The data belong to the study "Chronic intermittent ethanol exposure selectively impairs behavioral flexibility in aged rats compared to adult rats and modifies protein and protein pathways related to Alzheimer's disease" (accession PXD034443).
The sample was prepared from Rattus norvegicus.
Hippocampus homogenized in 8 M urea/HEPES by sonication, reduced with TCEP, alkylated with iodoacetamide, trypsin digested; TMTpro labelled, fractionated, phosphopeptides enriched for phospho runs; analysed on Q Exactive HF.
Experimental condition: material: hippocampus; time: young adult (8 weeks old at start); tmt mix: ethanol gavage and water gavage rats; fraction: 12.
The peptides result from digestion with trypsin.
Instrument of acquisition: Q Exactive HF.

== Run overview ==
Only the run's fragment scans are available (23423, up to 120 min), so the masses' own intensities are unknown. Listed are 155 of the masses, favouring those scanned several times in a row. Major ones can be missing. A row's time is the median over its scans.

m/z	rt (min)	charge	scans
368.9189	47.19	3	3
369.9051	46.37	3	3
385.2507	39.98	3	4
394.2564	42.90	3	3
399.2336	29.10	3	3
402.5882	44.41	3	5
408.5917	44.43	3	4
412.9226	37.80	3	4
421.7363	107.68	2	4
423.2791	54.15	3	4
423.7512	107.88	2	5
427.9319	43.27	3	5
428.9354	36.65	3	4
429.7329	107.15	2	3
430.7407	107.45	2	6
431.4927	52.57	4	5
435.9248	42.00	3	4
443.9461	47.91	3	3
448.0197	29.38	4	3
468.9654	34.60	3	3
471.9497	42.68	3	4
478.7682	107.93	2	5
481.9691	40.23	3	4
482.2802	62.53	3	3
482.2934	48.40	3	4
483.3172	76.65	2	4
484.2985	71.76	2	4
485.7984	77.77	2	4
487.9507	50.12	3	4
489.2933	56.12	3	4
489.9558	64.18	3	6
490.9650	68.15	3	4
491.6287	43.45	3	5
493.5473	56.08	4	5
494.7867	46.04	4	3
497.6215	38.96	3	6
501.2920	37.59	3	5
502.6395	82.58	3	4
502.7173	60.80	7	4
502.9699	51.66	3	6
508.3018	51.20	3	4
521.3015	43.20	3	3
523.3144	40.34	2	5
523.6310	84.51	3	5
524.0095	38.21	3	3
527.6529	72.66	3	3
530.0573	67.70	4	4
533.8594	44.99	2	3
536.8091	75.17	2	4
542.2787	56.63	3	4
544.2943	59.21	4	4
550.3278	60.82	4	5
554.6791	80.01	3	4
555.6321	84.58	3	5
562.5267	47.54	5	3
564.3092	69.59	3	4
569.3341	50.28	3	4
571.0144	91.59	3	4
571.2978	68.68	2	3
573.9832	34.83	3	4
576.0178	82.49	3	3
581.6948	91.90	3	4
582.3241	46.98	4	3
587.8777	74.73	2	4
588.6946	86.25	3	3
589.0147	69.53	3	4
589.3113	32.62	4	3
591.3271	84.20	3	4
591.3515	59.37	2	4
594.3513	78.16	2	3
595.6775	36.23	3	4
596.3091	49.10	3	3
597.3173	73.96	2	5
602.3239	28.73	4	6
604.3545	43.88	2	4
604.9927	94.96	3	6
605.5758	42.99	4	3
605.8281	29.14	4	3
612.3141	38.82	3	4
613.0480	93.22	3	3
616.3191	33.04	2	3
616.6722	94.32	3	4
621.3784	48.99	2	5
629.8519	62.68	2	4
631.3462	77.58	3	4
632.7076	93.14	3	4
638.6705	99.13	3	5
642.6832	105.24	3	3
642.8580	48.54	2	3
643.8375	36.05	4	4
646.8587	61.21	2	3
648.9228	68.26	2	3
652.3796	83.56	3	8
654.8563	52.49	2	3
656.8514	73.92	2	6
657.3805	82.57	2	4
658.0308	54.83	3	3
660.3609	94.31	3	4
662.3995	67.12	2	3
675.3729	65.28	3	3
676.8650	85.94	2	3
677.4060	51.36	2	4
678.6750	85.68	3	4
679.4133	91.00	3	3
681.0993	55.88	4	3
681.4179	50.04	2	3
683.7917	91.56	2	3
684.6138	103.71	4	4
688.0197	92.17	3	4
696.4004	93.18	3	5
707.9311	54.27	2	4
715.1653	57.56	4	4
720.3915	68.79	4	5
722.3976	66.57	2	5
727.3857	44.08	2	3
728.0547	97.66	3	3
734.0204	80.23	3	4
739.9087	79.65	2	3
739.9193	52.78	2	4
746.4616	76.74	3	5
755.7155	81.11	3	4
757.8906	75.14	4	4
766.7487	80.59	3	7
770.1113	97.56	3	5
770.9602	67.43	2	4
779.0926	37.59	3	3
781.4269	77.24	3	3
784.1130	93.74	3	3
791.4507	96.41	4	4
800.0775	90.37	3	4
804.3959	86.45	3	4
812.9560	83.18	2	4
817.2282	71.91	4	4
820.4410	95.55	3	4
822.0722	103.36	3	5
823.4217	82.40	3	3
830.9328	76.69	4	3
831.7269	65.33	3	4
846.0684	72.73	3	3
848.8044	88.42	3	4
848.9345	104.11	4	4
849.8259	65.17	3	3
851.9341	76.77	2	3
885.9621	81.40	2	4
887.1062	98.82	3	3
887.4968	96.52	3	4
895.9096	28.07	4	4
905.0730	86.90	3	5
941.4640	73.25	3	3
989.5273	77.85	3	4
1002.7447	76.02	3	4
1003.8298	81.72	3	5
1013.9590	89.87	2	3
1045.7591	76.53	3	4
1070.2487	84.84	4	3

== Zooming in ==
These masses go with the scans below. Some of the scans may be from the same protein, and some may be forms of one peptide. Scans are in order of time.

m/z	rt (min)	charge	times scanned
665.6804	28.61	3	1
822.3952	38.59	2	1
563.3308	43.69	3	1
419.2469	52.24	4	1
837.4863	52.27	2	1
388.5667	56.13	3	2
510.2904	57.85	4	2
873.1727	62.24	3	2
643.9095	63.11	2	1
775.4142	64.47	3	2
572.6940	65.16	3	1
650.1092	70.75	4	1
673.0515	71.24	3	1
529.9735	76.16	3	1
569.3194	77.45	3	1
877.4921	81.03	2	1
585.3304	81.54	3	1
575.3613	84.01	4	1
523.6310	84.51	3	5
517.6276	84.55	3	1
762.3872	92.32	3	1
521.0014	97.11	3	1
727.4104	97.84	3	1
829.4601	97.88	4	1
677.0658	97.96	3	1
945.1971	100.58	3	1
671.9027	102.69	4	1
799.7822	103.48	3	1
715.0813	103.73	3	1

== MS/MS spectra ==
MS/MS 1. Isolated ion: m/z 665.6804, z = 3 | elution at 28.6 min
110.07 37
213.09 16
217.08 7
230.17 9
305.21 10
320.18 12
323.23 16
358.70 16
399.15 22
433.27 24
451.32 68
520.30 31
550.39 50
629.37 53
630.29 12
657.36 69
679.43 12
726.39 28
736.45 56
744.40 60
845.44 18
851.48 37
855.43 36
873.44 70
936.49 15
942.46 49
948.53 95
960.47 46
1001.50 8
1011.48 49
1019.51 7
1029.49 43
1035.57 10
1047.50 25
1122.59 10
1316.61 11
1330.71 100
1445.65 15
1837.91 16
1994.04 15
Candidate sequences:
- [+304.2071]-QSHSESSPDGEVK[+304.2071] (confidence 99%)
Protein: Serine/arginine repetitive matrix 2 (Srrm2, A0A8I6A2Y2)
What each peak is:
110.07: imm(H)
213.09: int(PD)
217.08: int(SE)
305.21: intact tag
320.18: b3-H2O++
399.15: int(PDGE)
433.27: b1
451.32: y1
520.30: b2
550.39: y2
629.37: a3
630.29: b9++
657.36: b3
679.43: y3
726.39: b4-H2O
736.45: y4
744.40: b4
845.44: a5
851.48: y5
855.43: b5-H2O
873.44: b5
942.46: b6-H2O
948.53: y6
960.47: b6
1019.51: a7
1029.49: b7-H2O
1035.57: y7
1047.50: b7
1122.59: y8
1316.61: b10
1445.65: b11

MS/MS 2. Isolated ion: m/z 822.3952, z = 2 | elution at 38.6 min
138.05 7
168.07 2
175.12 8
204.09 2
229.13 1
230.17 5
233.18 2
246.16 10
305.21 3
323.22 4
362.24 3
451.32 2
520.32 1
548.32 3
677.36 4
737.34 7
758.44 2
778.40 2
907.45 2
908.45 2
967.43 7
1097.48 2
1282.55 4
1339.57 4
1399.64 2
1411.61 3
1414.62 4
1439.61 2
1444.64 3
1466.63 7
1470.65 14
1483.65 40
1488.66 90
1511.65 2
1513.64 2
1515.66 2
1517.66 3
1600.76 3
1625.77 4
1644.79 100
Candidate sequences:
- [+304.2071]-GWETESTSSEAR (confidence 90%)
Protein: Ubiquitin carboxyl-terminal hydrolase 54 (Usp54, Q6IE24)
What each peak is:
175.12: y1
229.13: y2-NH3
246.16: y2
305.21: intact tag
362.24: b1
520.32: a2
548.32: b2
677.36: b3
737.34: y7
778.40: b4
907.45: b5
967.43: y9
1282.55: y11

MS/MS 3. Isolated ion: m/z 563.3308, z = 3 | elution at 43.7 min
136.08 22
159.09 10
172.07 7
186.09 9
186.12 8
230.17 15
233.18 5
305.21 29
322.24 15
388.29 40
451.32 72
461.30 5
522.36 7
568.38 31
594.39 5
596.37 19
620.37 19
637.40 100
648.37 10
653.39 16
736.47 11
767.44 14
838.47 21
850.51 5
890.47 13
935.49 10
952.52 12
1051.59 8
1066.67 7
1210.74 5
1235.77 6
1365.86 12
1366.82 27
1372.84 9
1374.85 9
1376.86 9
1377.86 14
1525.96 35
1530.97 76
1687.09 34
Candidate sequences:
- K[+304.2071]YGNANVWK[+304.2071] (confidence 85%)
- [+304.2071]-KYGNANVWK[+304.2071] (confidence 10%)
The site of the modification is ambiguous.
Protein: Serine/threonine-protein phosphatase 2A catalytic subunit alpha isoform (Ppp2ca, P63331) (or a close relative)
What each peak is, taking the likeliest candidate:
136.08: imm(Y)
159.09: imm(W)
172.07: int(GN)
186.09: int(NA)
305.21: intact tag
451.32: y1
568.38: a2
596.37: b2
620.37: y2-NH3
637.40: y2
653.39: b3
736.47: y3
767.44: b4
838.47: b5
850.51: y4
935.49: b6-NH3
952.52: b6
1051.59: b7

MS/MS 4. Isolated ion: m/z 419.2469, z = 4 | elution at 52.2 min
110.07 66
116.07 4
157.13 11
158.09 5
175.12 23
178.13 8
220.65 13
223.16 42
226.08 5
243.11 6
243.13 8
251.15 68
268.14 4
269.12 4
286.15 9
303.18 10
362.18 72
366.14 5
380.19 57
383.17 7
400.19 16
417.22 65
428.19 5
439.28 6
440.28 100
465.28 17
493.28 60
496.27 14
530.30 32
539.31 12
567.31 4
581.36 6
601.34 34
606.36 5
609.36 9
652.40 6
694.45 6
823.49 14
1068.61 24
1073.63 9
Candidate sequences:
- [+304.2071]-HLEIIYAINQR (confidence 99%)
Protein: Glycogen phosphorylase, brain form (Pygb, P53534)
What each peak is:
110.07: imm(H)
158.09: y1-NH3
175.12: y1
286.15: y2-NH3
303.18: y2
400.19: y3-NH3
417.22: y3
530.30: y4
601.34: y5
1073.63: b6

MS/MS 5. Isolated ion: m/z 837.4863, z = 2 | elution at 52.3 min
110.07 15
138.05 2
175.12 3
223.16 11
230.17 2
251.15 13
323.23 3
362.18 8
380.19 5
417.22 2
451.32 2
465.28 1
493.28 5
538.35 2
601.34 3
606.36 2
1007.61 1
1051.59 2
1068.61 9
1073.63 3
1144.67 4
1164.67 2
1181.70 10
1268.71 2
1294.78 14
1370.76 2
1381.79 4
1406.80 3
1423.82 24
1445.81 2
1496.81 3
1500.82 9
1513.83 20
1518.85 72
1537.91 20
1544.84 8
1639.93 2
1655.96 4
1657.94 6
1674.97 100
The same neutral mass as scan 4, in a different charge state and at about the same time. The peaks in common include that scan's b6, y1, y3 and y5.
Candidate sequences:
- [+304.2071]-HLEIIYAINQR (confidence 90%)
Protein: Glycogen phosphorylase, brain form (Pygb, P53534)
What each peak is:
110.07: imm(H)
175.12: y1
417.22: y3
601.34: y5
1073.63: b6
1144.67: b7

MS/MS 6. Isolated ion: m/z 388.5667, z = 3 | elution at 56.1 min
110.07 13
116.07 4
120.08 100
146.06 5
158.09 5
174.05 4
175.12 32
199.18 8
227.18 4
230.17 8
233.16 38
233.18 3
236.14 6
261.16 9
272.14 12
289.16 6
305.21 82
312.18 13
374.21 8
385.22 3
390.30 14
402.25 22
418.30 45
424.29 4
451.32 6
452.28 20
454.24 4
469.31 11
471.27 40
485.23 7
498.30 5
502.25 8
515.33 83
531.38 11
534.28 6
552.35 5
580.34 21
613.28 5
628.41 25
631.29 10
Candidate sequences:
- [+304.2071]-FQIPAQR (confidence 99%)
Protein: Phytanoyl-CoA hydroxylase-interacting protein (Phyhip, Q568Z9)
What each peak is:
120.08: imm(F)
158.09: y1-NH3
175.12: y1
236.14: y4++
305.21: intact tag
374.21: y3
424.29: a1
452.28: b1
454.24: y4-NH3
471.27: y4
552.35: a2
580.34: b2

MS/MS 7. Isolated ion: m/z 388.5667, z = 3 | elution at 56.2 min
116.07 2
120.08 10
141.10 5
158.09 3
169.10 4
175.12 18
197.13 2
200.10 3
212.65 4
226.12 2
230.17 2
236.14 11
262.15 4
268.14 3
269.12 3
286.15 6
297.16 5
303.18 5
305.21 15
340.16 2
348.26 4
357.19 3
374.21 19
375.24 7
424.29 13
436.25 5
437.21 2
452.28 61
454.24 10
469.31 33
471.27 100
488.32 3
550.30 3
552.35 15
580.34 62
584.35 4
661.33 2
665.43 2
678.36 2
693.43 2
The same precursor as scan 6 and at about the same time. Shared peaks include scan 6's b1, b2, y1, y3, y4 and y4++.
Candidate sequences:
- [+304.2071]-FQIPAQR (confidence 99%)
Protein: Phytanoyl-CoA hydroxylase-interacting protein (Phyhip, Q568Z9)
What each peak is:
120.08: imm(F)
141.10: int(PA-CO)
158.09: y1-NH3
169.10: int(PA)
175.12: y1
200.10: int(AQ)
236.14: y4++
286.15: y2-NH3
297.16: int(PAQ)
303.18: y2
305.21: intact tag
357.19: y3-NH3
374.21: y3
424.29: a1
452.28: b1
454.24: y4-NH3
471.27: y4
552.35: a2
580.34: b2
584.35: y5
665.43: a3
693.43: b3

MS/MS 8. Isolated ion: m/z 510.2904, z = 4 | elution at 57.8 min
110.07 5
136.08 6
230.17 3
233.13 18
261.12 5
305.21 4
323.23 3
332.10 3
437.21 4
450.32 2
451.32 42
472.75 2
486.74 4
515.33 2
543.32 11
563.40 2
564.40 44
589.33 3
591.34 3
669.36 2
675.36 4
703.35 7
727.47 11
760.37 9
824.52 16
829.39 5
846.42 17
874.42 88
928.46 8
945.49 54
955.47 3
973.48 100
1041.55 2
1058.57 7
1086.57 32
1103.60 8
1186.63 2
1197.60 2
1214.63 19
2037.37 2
Candidate sequences:
- [+304.2071]-THC[+57.0215]GNVLQPYLK[+304.2071] (confidence 99%)
Protein: Phytanoyl-CoA hydroxylase-interacting protein (Phyhip, Q568Z9)
What each peak is:
110.07: imm(H)
136.08: imm(Y)
233.13: int(PY-CO)
261.12: int(PY)
305.21: intact tag
332.10: int(C[+57.0215]GN)
451.32: y1
515.33: a2
543.32: b2
564.40: y2
675.36: a3
703.35: b3
727.47: y3
760.37: b4
824.52: y4
846.42: a5
874.42: b5
945.49: a6
955.47: b6-H2O
973.48: b6
1058.57: a7
1086.57: b7
1186.63: a8
1197.60: b8-NH3
1214.63: b8

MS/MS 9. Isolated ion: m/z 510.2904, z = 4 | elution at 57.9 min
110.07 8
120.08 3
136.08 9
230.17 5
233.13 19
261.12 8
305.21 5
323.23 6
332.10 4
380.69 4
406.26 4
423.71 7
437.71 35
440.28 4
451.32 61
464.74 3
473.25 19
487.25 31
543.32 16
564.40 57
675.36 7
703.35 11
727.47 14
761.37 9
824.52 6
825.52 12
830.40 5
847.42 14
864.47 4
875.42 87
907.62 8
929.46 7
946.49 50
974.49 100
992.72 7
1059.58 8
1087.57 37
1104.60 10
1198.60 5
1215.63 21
Same precursor as scan 8 and at about the same time. The peaks in common include scan 8's b2, b3, y1, y2, y3 and y4.
Candidate sequences:
- [+304.2071]-THC[+57.0215]GNVLQPYLK[+304.2071] (confidence 99%)
Protein: Phytanoyl-CoA hydroxylase-interacting protein (Phyhip, Q568Z9)
What each peak is:
110.07: imm(H)
136.08: imm(Y)
305.21: intact tag
332.10: int(C[+57.0215]GN)
380.69: b4++
406.26: b1
437.71: b5++
451.32: y1
487.25: b6++
543.32: b2
564.40: y2
675.36: a3
703.35: b3
727.47: y3
824.52: y4

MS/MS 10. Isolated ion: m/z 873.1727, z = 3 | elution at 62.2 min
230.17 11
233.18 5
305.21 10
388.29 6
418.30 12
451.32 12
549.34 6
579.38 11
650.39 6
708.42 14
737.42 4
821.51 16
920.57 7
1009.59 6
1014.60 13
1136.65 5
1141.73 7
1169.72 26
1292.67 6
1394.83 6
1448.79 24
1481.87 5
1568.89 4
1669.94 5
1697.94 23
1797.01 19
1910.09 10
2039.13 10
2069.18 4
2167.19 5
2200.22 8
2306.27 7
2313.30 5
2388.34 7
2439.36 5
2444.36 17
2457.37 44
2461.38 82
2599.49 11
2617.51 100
Candidate sequences:
- [+304.2071]-LMTSK[+304.2071]PQSSEVLEQK[+304.2071] (confidence 99%)
Protein: NADH:ubiquinone oxidoreductase subunit V3 (Ndufv3, G3V644)
What each peak is:
305.21: intact tag
418.30: b1
451.32: y1
549.34: b2
579.38: y2
650.39: b3
708.42: y3
737.42: b4
821.51: y4
920.57: y5
1136.65: y7
1141.73: a5
1169.72: b5
1394.83: b7
1448.79: y10
1481.87: b8
1568.89: b9
1669.94: a10
1697.94: b10
1797.01: b11
1910.09: b12
2039.13: b13
2069.18: y13
2167.19: b14
2200.22: y14
2617.51: prec

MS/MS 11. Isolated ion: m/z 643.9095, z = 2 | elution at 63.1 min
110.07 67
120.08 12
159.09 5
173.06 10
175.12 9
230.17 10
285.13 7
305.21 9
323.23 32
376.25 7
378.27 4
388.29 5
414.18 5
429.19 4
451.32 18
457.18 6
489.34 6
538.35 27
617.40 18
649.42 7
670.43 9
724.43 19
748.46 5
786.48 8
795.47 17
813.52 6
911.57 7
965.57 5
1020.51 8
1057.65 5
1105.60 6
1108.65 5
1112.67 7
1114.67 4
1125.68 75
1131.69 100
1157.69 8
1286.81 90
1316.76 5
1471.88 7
Candidate sequences:
- [+304.2071]-ALQPVLVSR (confidence 90%)
Protein: Lysophosphatidylcholine acyltransferase 2 (Lpcat2, P0C1Q3)
What each peak is:
175.12: y1
305.21: intact tag
376.25: b1
489.34: b2
617.40: b3
670.43: y6
813.52: b5
911.57: y8
1286.81: prec

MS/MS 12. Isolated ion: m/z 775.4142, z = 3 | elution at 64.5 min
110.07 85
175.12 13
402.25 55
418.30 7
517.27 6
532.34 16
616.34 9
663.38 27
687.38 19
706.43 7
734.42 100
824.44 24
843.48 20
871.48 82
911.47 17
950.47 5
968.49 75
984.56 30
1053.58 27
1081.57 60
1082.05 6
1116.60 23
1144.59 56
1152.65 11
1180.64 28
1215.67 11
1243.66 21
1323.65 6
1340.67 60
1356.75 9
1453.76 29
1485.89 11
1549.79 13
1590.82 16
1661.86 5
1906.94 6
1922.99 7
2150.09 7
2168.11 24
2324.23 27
Candidate sequences:
- [+304.2071]-INMAHLC[+57.0215]VIGSHAVN[+0.9840]GVAR (confidence 99%)
Protein: Glycogen phosphorylase, brain form (Pygb, P53534)
What each peak is:
110.07: imm(H)
175.12: y1
402.25: y4
418.30: b1
517.27: y5
532.34: b2
616.34: y6
663.38: b3
687.38: y7
706.43: a4
734.42: b4
824.44: y8
843.48: a5
871.48: b5
911.47: y9
950.47: y10-H2O
968.49: y10
984.56: b6
1081.57: y11
1116.60: a7
1144.59: b7
1180.64: y12
1215.67: a8
1243.66: b8
1323.65: y13-NH3
1340.67: y13
1356.75: b9
1453.76: y14
1590.82: y15
1661.86: y16
1906.94: y18
1922.99: b15
2324.23: prec

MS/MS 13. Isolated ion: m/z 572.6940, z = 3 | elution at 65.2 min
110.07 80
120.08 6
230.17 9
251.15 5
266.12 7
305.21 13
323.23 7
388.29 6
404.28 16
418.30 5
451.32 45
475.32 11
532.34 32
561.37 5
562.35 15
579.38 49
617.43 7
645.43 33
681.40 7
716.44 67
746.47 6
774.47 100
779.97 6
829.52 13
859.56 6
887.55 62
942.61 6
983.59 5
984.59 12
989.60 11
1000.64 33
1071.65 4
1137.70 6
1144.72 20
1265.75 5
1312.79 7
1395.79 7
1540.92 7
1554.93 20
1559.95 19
Candidate sequences:
- [+304.2071]-VAGIELLHQK[+304.2071] (confidence 99%)
Protein: Claudin domain containing 1 (Cldnd1, G3V674)
What each peak is:
110.07: imm(H)
251.15: int(LH)
266.12: int(HQ)
305.21: intact tag
404.28: b1
451.32: y1
475.32: b2
532.34: b3
561.37: y2-H2O
562.35: y2-NH3
579.38: y2
617.43: a4
645.43: b4
716.44: y3
746.47: a5
774.47: b5
829.52: y4
859.56: a6
887.55: b6
942.61: y5
1000.64: b7
1071.65: y6
1137.70: b8
1265.75: b9
1312.79: y9

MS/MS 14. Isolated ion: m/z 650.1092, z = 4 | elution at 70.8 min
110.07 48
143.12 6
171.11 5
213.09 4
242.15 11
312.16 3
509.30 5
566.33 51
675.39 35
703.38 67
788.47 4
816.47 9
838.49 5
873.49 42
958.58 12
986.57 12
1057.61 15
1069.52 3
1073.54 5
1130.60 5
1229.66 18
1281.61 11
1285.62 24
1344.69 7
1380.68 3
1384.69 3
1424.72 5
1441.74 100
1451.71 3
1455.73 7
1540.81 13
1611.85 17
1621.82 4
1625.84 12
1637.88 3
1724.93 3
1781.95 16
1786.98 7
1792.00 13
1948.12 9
Candidate sequences:
- [+304.2071]-GFGHIGIAVPDVYEAC[+57.0215]K[+304.2071]R (confidence 99%)
Protein: Lactoylglutathione lyase (Glo1, Q6P7Q4)
What each peak is:
110.07: imm(H)
143.12: int(IG-CO)
171.11: int(IG)
213.09: int(PD)
242.15: int(GIA)
312.16: int(VPD)
509.30: b2
566.33: b3
675.39: a4
703.38: b4
788.47: a5
816.47: b5
838.49: y4
873.49: b6
958.58: a7
986.57: b7
1057.61: b8
1130.60: y6
1229.66: y7
1344.69: y8
1424.72: y9-NH3
1441.74: y9
1540.81: y10
1611.85: y11
1724.93: y12
1781.95: y13

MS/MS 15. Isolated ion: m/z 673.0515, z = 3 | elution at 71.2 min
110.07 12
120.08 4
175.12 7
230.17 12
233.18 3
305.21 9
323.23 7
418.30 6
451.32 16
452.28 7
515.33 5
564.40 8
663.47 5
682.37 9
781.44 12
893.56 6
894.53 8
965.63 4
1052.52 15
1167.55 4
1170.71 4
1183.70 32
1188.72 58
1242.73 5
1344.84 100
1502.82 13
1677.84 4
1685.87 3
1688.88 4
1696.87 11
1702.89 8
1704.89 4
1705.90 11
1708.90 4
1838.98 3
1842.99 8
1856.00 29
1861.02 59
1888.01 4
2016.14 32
Candidate sequences:
- [+304.2071]-LK[+304.2071]DNYMEILNR (confidence 90%)
Protein: Phospholipid-transporting ATPase (Atp11a, D4A7K5)
What each peak is:
175.12: y1
305.21: intact tag
418.30: b1
515.33: y4
965.63: b3
1052.52: y8
1167.55: y9
1242.73: b5
1502.82: b7

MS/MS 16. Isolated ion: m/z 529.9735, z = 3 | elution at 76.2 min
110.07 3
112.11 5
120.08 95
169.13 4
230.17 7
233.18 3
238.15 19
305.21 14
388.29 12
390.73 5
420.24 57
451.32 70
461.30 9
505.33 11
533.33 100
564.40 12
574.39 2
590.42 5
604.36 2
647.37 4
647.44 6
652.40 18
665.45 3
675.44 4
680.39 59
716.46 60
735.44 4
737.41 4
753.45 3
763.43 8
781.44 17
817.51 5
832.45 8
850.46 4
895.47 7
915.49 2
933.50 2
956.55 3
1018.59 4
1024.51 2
Candidate sequences:
- [+304.2071]-DLFTC[+57.0215]T[-18.0106]IK[+304.2071] (confidence 85%)
Protein: Cullin-associated NEDD8-dissociated protein 1 (Cand1, P97536)
What each peak is:
120.08: imm(F)
305.21: intact tag
420.24: b1
451.32: y1
505.33: a2
533.33: b2
564.40: y2
647.44: y3
652.40: a3
680.39: b3
753.45: a4
763.43: b4-H2O
781.44: b4
1024.51: b6

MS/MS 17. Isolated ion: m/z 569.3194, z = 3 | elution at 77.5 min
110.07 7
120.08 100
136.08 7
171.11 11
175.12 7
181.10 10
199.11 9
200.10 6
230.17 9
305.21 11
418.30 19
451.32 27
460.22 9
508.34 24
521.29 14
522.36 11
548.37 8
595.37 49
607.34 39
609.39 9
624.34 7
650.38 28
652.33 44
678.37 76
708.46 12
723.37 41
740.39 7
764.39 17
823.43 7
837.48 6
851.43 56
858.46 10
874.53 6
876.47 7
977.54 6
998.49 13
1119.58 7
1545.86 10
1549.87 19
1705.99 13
Candidate sequences:
- [+304.2071]-ESMAQFLSGK[+304.2071] (confidence 99%)
Protein: Sterile alpha motif domain containing 9 like (Samd9l, A0A8I6AKY8)
What each peak is:
120.08: imm(F)
200.10: int(AQ)
305.21: intact tag
451.32: y1
508.34: y2
521.29: b2
595.37: y3
624.34: a3
652.33: b3
708.46: y4
723.37: b4
823.43: a5
851.43: b5
998.49: b6

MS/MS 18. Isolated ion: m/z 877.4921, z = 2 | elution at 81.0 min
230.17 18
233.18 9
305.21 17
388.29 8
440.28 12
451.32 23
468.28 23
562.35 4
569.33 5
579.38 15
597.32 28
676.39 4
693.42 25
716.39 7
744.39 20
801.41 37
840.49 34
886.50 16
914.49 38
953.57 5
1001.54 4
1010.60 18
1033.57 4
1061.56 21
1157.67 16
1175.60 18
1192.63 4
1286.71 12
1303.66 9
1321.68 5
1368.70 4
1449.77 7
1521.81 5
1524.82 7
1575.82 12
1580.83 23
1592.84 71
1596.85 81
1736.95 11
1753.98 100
Candidate sequences:
- [+304.2071]-YEFGIFNQK[+304.2071] (confidence 99%)
Protein: Glycogen phosphorylase, brain form (Pygb, P53534) (or a close relative)
What each peak is:
305.21: intact tag
440.28: a1
451.32: y1
468.28: b1
562.35: y2-NH3
569.33: a2
579.38: y2
597.32: b2
676.39: y3-NH3
693.42: y3
716.39: a3
744.39: b3
801.41: b4
840.49: y4
886.50: a5
914.49: b5
953.57: y5
1010.60: y6
1033.57: a6
1061.56: b6
1157.67: y7
1175.60: b7
1286.71: y8
1303.66: b8
1753.98: prec

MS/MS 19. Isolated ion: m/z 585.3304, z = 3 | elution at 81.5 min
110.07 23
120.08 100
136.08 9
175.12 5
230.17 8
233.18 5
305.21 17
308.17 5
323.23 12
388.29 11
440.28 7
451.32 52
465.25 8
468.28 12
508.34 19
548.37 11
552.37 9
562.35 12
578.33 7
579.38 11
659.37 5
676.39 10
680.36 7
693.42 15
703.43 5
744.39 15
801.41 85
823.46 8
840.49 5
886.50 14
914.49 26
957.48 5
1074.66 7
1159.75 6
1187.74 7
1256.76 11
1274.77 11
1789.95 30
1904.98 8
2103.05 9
The same neutral mass as scan 18, at another charge. Shared peaks include that scan's b1, b3, b4, b5, y1, y2, y3 and y4.
Candidate sequences:
- [+304.2071]-YEFGIFNQK[+304.2071] (confidence 99%)
Protein: Glycogen phosphorylase, brain form (Pygb, P53534) (or a close relative)
What each peak is:
120.08: imm(F)
136.08: imm(Y)
305.21: intact tag
440.28: a1
451.32: y1
468.28: b1
562.35: y2-NH3
579.38: y2
676.39: y3-NH3
693.42: y3
744.39: b3
801.41: b4
823.46: y4-NH3
840.49: y4
886.50: a5
914.49: b5

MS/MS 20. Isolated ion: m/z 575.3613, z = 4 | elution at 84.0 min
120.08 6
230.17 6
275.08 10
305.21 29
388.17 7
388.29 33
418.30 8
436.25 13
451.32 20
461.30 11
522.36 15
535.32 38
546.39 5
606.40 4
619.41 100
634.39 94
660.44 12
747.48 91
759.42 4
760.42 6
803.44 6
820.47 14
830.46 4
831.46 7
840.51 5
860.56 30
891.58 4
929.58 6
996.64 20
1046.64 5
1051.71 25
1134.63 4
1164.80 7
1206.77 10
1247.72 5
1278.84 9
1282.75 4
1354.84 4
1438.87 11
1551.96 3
Candidate sequences:
- [+304.2071]-MVVLLC[+57.0215]NLK[+304.2071]PAK[+304.2071] (confidence 99%)
Protein: Aminoacyl tRNA synthetase complex-interacting multifunctional protein 1 (Aimp1, Q4G079)
What each peak is:
275.08: int(C[+57.0215]N)
305.21: intact tag
388.17: int(LC[+57.0215]N)
436.25: b1
451.32: y1
522.36: y2
535.32: b2
546.39: int(LK[+304.2071])
606.40: a3
619.41: y3
634.39: b3
660.44: int(NLK[+304.2071])
747.48: b4
820.47: int(C[+57.0215]NLK[+304.2071])
840.51: b9++
860.56: b5
1051.71: y4
1134.63: b7
1164.80: y5
1247.72: b8
1278.84: y6
1438.87: y7
1551.96: y8

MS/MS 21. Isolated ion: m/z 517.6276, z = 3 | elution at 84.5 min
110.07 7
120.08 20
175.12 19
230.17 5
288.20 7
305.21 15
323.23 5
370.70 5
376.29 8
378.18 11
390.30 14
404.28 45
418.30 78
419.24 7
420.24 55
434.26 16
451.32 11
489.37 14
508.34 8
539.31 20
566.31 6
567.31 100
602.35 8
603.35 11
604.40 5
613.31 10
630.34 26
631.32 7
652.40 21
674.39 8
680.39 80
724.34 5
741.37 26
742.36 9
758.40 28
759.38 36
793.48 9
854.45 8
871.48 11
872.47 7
Candidate sequences:
- [+304.2071]-DFLLQQT[-18.0106]MLR (confidence 85%)
Protein: Lactoylglutathione lyase (Glo1, Q6P7Q4)
What each peak is:
120.08: imm(F)
175.12: y1
288.20: y2
305.21: intact tag
370.70: y6-H2O++
419.24: y3
420.24: b1
539.31: a2
567.31: b2
613.31: y5-NH3
630.34: y5
652.40: a3
680.39: b3
741.37: y6-NH3
758.40: y6
793.48: b4
854.45: y7-NH3
871.48: y7

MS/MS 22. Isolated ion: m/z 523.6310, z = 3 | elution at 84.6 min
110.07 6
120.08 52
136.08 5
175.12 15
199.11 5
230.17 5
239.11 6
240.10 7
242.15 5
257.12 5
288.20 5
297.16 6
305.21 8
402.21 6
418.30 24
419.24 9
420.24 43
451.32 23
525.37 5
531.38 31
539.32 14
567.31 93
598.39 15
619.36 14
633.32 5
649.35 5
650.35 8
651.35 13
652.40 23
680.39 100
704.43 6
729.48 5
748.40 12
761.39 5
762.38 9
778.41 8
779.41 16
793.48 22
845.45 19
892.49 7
Relative to scan 21, the neutral mass is about 18.01 Da heavier. Recurring here: scan 21's b1, b2, b3, b4, y1, y2 and y3.
Candidate sequences:
- [+304.2071]-DFLLQQTMLR (confidence 99%)
Protein: Lactoylglutathione lyase (Glo1, Q6P7Q4)
What each peak is:
120.08: imm(F)
175.12: y1
242.15: int(LQ)
257.12: int(QQ)
288.20: y2
305.21: intact tag
402.21: y3-NH3
419.24: y3
420.24: b1
539.32: a2
567.31: b2
652.40: a3
680.39: b3
793.48: b4

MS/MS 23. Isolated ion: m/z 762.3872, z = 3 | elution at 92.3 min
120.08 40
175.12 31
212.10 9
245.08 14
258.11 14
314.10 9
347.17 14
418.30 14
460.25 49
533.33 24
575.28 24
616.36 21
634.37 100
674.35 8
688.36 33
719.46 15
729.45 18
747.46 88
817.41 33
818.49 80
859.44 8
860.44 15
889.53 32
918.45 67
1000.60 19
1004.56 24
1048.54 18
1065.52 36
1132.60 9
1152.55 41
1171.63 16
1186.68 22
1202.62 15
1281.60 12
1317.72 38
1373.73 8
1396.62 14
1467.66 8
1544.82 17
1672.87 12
Candidate sequences:
- [+304.2071]-IDTIAADESFTELDLGDR (confidence 99%)
Protein: Ephrin type-A receptor 5 (Epha5, P54757)
What each peak is:
120.08: imm(F)
175.12: y1
245.08: int(DE)
258.11: int(AAD)
347.17: y3
418.30: b1
460.25: y4
533.33: b2
575.28: y5
616.36: b3-H2O
634.37: b3
688.36: y6
719.46: a4
729.45: b4-H2O
747.46: b4
817.41: y7
818.49: b5
889.53: b6
918.45: y8
1004.56: b7
1065.52: y9
1152.55: y10
1202.62: b9-H2O
1281.60: y11
1396.62: y12
1467.66: y13

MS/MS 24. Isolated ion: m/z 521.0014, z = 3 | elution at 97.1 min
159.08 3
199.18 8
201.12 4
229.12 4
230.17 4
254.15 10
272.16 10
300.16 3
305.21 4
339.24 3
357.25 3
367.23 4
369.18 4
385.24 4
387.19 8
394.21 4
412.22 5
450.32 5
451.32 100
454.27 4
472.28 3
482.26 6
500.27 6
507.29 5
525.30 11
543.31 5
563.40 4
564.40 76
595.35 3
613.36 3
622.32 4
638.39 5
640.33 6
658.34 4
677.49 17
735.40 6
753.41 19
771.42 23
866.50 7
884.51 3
Candidate sequences:
- LGTLSALDILIK[+304.2071] (confidence 99%)
Protein: Cullin-associated NEDD8-dissociated protein 1 (Cand1, P97536)
What each peak is:
159.08: int(GT)
201.12: int(LS)
229.12: int(LD)
254.15: b3-H2O
272.16: b3
300.16: int(ALD)
305.21: intact tag
357.25: a4
367.23: b4-H2O
385.24: b4
387.19: int(SALD)
451.32: y1
454.27: b5-H2O
472.28: b5
525.30: b6-H2O
543.31: b6
564.40: y2
638.39: b7-H2O
677.49: y3
753.41: b8-H2O
771.42: b8
866.50: b9-H2O
884.51: b9

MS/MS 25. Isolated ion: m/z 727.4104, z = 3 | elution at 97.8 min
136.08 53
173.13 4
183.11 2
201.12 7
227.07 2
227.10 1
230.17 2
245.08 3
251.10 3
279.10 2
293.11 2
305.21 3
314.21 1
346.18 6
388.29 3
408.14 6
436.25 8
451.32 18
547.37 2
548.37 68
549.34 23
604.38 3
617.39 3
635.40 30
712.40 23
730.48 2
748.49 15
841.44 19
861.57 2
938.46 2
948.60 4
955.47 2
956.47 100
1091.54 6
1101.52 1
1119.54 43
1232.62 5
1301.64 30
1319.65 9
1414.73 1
Candidate sequences:
- [+304.2071]-MIYEDYISILSPK[+304.2071] (confidence 99%)
Protein: Regulator of G-protein signaling 17 (Predicted), isoform CRA_a (Rgs17, A6KIP2)
What each peak is:
136.08: imm(Y)
173.13: int(IS-CO)
183.11: int(IS-H2O)
201.12: int(IS)
227.07: int(ED-H2O)
245.08: int(ED)
251.10: int(DY-CO)
279.10: int(DY)
293.11: int(YE)
305.21: intact tag
314.21: int(ISI)
408.14: int(YED)
436.25: b1
451.32: y1
548.37: y2
549.34: b2
617.39: y3-H2O
635.40: y3
712.40: b3
730.48: y4-H2O
748.49: y4
841.44: b4
861.57: y5
938.46: b5-H2O
948.60: y6
956.47: b5
1091.54: a6
1101.52: b6-H2O
1119.54: b6
1232.62: b7
1301.64: b8-H2O
1319.65: b8
1414.73: b9-H2O

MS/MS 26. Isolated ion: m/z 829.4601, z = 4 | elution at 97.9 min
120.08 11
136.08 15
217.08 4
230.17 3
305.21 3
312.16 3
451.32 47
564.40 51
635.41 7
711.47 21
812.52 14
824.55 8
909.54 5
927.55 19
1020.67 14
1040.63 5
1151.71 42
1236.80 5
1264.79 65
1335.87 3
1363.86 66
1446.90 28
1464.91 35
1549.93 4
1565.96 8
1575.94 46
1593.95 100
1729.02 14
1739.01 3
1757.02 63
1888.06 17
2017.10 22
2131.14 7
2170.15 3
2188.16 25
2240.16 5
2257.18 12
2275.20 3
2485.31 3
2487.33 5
Candidate sequences:
- [+304.2071]-SK[+304.2071]PVMIVTEYMENGSLDTFLK[+304.2071] (confidence 99%)
Protein: Ephrin type-A receptor 5 (Epha5, P54757)
What each peak is:
120.08: imm(F)
136.08: imm(Y)
217.08: int(DT)
305.21: intact tag
451.32: y1
564.40: y2
711.47: y3
812.52: y4
824.55: b2
909.54: y5-H2O
927.55: y5
1020.67: b4
1040.63: y6
1151.71: b5
1236.80: a6
1264.79: b6
1335.87: a7
1363.86: b7
1446.90: b8-H2O
1464.91: b8
1565.96: a9
1575.94: b9-H2O
1593.95: b9
1729.02: a10
1739.01: b10-H2O
1757.02: b10
1888.06: b11
2017.10: b12
2131.14: b13
2170.15: b14-H2O
2188.16: b14
2257.18: b15-H2O
2275.20: b15
2485.31: b17-H2O

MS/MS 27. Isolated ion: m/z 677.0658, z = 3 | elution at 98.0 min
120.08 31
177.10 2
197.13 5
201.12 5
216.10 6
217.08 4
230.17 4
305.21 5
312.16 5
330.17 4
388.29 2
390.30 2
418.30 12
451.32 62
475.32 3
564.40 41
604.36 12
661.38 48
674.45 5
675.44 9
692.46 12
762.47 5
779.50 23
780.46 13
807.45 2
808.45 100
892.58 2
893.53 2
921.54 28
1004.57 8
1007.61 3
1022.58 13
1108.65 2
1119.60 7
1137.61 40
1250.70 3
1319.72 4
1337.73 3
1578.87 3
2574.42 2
Candidate sequences:
- [+304.2071]-IGEGFLTDLSQLK[+304.2071] (confidence 99%)
Protein: Glycogen phosphorylase, brain form (Pygb, P53534)
What each peak is:
120.08: imm(F)
201.12: int(LS)
216.10: int(SQ)
217.08: int(TD)
305.21: intact tag
312.16: int(LTD-H2O)
330.17: int(LTD)
390.30: a1
418.30: b1
451.32: y1
475.32: b2
564.40: y2
604.36: b3
661.38: b4
674.45: y3-H2O
675.44: y3-NH3
692.46: y3
762.47: y4-NH3
779.50: y4
780.46: a5
808.45: b5
892.58: y5
921.54: b6
1004.57: b7-H2O
1007.61: y6
1022.58: b7
1108.65: y7
1119.60: b8-H2O
1137.61: b8
1250.70: b9
1319.72: b10-H2O
1337.73: b10
1578.87: b12

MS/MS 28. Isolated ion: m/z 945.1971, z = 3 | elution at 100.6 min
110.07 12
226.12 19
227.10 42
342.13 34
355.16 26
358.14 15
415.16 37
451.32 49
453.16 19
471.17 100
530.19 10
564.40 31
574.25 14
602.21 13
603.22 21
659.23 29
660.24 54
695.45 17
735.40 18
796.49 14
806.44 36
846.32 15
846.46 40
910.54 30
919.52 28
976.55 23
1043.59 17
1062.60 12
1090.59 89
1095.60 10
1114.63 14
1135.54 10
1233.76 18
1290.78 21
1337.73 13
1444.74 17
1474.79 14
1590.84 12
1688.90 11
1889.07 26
Candidate sequences:
- [+304.2071]-MLGEALGNPQEVGPLLNTMIK[+304.2071] (confidence 99%)
Protein: Hypoxia inducible factor 1 subunit alpha inhibitor (Hif1an, B0BNG5)
What each peak is:
355.16: int(PQE)
451.32: y1
564.40: y2
695.45: y3
735.40: b4
796.49: y4
806.44: b5
910.54: y5
919.52: b6
976.55: b7
1062.60: a8
1090.59: b8
1114.63: y18++
1233.76: y8
1290.78: y9
1444.74: b11

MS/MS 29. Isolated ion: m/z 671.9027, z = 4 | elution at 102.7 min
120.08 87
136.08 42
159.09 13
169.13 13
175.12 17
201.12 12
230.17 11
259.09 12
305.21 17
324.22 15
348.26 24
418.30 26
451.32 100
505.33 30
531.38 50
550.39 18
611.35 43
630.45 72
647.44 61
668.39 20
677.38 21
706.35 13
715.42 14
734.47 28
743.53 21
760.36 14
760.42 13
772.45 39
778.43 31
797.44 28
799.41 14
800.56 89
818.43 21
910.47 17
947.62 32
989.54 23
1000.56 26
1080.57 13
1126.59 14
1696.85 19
Candidate sequences:
- [+304.2071]-LIVIGFISGYQSPTGLSPVK[+304.2071] (confidence 99%)
Protein: 15-oxoprostaglandin 13-reductase (Ptgr3, D4A264)
What each peak is:
120.08: imm(F)
136.08: imm(Y)
201.12: int(IS)
305.21: intact tag
324.22: y3++
418.30: b1
451.32: y1
531.38: b2
550.39: y2
630.45: b3
647.44: y3
734.47: y4
743.53: b4
760.42: y12-H2O++
800.56: b5
947.62: b6
Likely co-fragmented peptide: [+304.2071]-TVYETLDIGWQLLR, 3+, precursor 671.04. Ions: y1 175.12, b2 505.33, b3 668.39, y5 715.42, y6 772.45, b4 797.44, y8 1000.56, b7 1126.59

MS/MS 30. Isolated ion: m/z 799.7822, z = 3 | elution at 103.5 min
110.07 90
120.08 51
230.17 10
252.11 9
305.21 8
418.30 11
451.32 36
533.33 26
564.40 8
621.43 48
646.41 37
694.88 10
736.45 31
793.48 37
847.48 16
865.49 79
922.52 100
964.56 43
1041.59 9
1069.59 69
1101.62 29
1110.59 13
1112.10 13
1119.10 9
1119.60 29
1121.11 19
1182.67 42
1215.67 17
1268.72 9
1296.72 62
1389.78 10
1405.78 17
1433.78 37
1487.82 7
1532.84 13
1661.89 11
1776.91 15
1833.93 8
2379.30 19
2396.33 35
Candidate sequences:
- [+304.2071]-LDIFEFLNHVEDGLK[+304.2071] (confidence 99%)
Protein: Cullin-associated NEDD8-dissociated protein 1 (Cand1, P97536)
What each peak is:
110.07: imm(H)
120.08: imm(F)
252.11: int(NH)
305.21: intact tag
418.30: b1
451.32: y1
533.33: b2
564.40: y2
621.43: y3
646.41: b3
736.45: y4
793.48: b4
847.48: y5-H2O
865.49: y5
922.52: b5
964.56: y6
1041.59: a6
1069.59: b6
1101.62: y7
1182.67: b7
1215.67: y8
1268.72: a8
1296.72: b8
1405.78: a9
1433.78: b9
1532.84: b10
1661.89: b11
1776.91: b12
1833.93: b13

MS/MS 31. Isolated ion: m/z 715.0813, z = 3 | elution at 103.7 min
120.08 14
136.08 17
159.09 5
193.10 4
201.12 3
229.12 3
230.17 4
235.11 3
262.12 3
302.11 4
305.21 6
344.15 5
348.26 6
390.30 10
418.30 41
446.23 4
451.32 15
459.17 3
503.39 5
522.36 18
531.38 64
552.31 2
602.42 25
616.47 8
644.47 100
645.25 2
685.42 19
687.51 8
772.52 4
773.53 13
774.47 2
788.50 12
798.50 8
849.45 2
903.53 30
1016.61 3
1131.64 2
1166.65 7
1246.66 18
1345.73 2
Candidate sequences:
- [+304.2071]-LLAWDLDDVLYAK[+304.2071] (confidence 99%)
Protein: Galactose-3-O-sulfotransferase 3 (Gal3st3, F7F952)
What each peak is:
136.08: imm(Y)
159.09: imm(W)
201.12: int(DL-CO)
229.12: int(DL)
235.11: int(YA)
302.11: int(WD)
305.21: intact tag
344.15: int(DLD)
390.30: a1
418.30: b1
451.32: y1
459.17: int(DLDD)
503.39: a2
522.36: y2
531.38: b2
602.42: b3
685.42: y3
788.50: b4
798.50: y4
903.53: b5
1016.61: b6
1131.64: b7
1246.66: b8
1345.73: b9

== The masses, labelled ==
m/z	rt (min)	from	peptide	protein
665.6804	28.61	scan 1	[+304.2071]-QSHSESSPDGEVK[+304.2071]	Srrm2
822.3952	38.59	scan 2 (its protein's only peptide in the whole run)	[+304.2071]-GWETESTSSEAR	Usp54 (rests on one peptide)
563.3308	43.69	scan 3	K[+304.2071]YGNANVWK[+304.2071] (site uncertain)	Ppp2ca (or a close relative)
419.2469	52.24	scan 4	[+304.2071]-HLEIIYAINQR	Pygb
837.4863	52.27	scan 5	[+304.2071]-HLEIIYAINQR	Pygb
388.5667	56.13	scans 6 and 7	[+304.2071]-FQIPAQR	Phyhip
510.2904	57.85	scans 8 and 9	[+304.2071]-THC[+57.0215]GNVLQPYLK[+304.2071]	Phyhip
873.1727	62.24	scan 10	[+304.2071]-LMTSK[+304.2071]PQSSEVLEQK[+304.2071]	Ndufv3
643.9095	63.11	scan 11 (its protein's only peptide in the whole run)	[+304.2071]-ALQPVLVSR	Lpcat2 (rests on one peptide)
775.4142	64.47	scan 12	[+304.2071]-INMAHLC[+57.0215]VIGSHAVN[+0.9840]GVAR	Pygb
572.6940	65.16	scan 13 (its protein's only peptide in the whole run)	[+304.2071]-VAGIELLHQK[+304.2071]	Cldnd1 (rests on one peptide)
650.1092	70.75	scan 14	[+304.2071]-GFGHIGIAVPDVYEAC[+57.0215]K[+304.2071]R	Glo1
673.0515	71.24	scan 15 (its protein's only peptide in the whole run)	[+304.2071]-LK[+304.2071]DNYMEILNR	Atp11a (rests on one peptide)
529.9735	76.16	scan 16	[+304.2071]-DLFTC[+57.0215]T[-18.0106]IK[+304.2071]	Cand1
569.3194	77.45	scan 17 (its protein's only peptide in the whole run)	[+304.2071]-ESMAQFLSGK[+304.2071]	Samd9l (rests on one peptide)
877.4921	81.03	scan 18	[+304.2071]-YEFGIFNQK[+304.2071]	Pygb (or a close relative)
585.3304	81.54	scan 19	[+304.2071]-YEFGIFNQK[+304.2071]	Pygb (or a close relative)
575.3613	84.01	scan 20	[+304.2071]-MVVLLC[+57.0215]NLK[+304.2071]PAK[+304.2071]	Aimp1
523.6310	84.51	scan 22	[+304.2071]-DFLLQQTMLR	Glo1
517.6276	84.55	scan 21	[+304.2071]-DFLLQQT[-18.0106]MLR	Glo1
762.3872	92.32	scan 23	[+304.2071]-IDTIAADESFTELDLGDR	Epha5
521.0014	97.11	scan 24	LGTLSALDILIK[+304.2071]	Cand1
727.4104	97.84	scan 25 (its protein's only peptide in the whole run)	[+304.2071]-MIYEDYISILSPK[+304.2071]	Rgs17 (rests on one peptide)
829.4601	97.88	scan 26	[+304.2071]-SK[+304.2071]PVMIVTEYMENGSLDTFLK[+304.2071]	Epha5
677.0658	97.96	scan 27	[+304.2071]-IGEGFLTDLSQLK[+304.2071]	Pygb
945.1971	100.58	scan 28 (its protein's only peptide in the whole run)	[+304.2071]-MLGEALGNPQEVGPLLNTMIK[+304.2071]	Hif1an (rests on one peptide)
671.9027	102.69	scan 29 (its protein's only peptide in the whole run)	[+304.2071]-LIVIGFISGYQSPTGLSPVK[+304.2071]	Ptgr3 (rests on one peptide)
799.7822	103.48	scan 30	[+304.2071]-LDIFEFLNHVEDGLK[+304.2071]	Cand1
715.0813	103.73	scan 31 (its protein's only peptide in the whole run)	[+304.2071]-LLAWDLDDVLYAK[+304.2071]	Gal3st3 (rests on one peptide)

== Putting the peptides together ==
- Scans 4, 5, 12, 18, 19 and 27: 4 peptides of Glycogen phosphorylase, brain form (Pygb, P53534). These scans cover residues 162-170, 400-410, 440-458 and 508-520 of its 838 residues. 1 of the peptides could also come from a close relative.
- Scans 6, 7, 8 and 9: 2 peptides of Phytanoyl-CoA hydroxylase-interacting protein (Phyhip, Q568Z9). These scans cover residues 154-165 and 206-212 of its 330 residues.
- Scans 14, 21 and 22: 2 peptides of Lactoylglutathione lyase (Glo1, Q6P7Q4). These scans cover residues 29-38 and 124-141 of its 184 residues.
- Scans 16, 24 and 30: 3 peptides of Cullin-associated NEDD8-dissociated protein 1 (Cand1, P97536). These scans cover residues 567-574, 668-679 and 1100-1114 of its 1230 residues.
- Scans 23 and 26: 2 peptides of Ephrin type-A receptor 5 (Epha5, P54757). These scans cover residues 176-193 and 748-768 of its 1005 residues.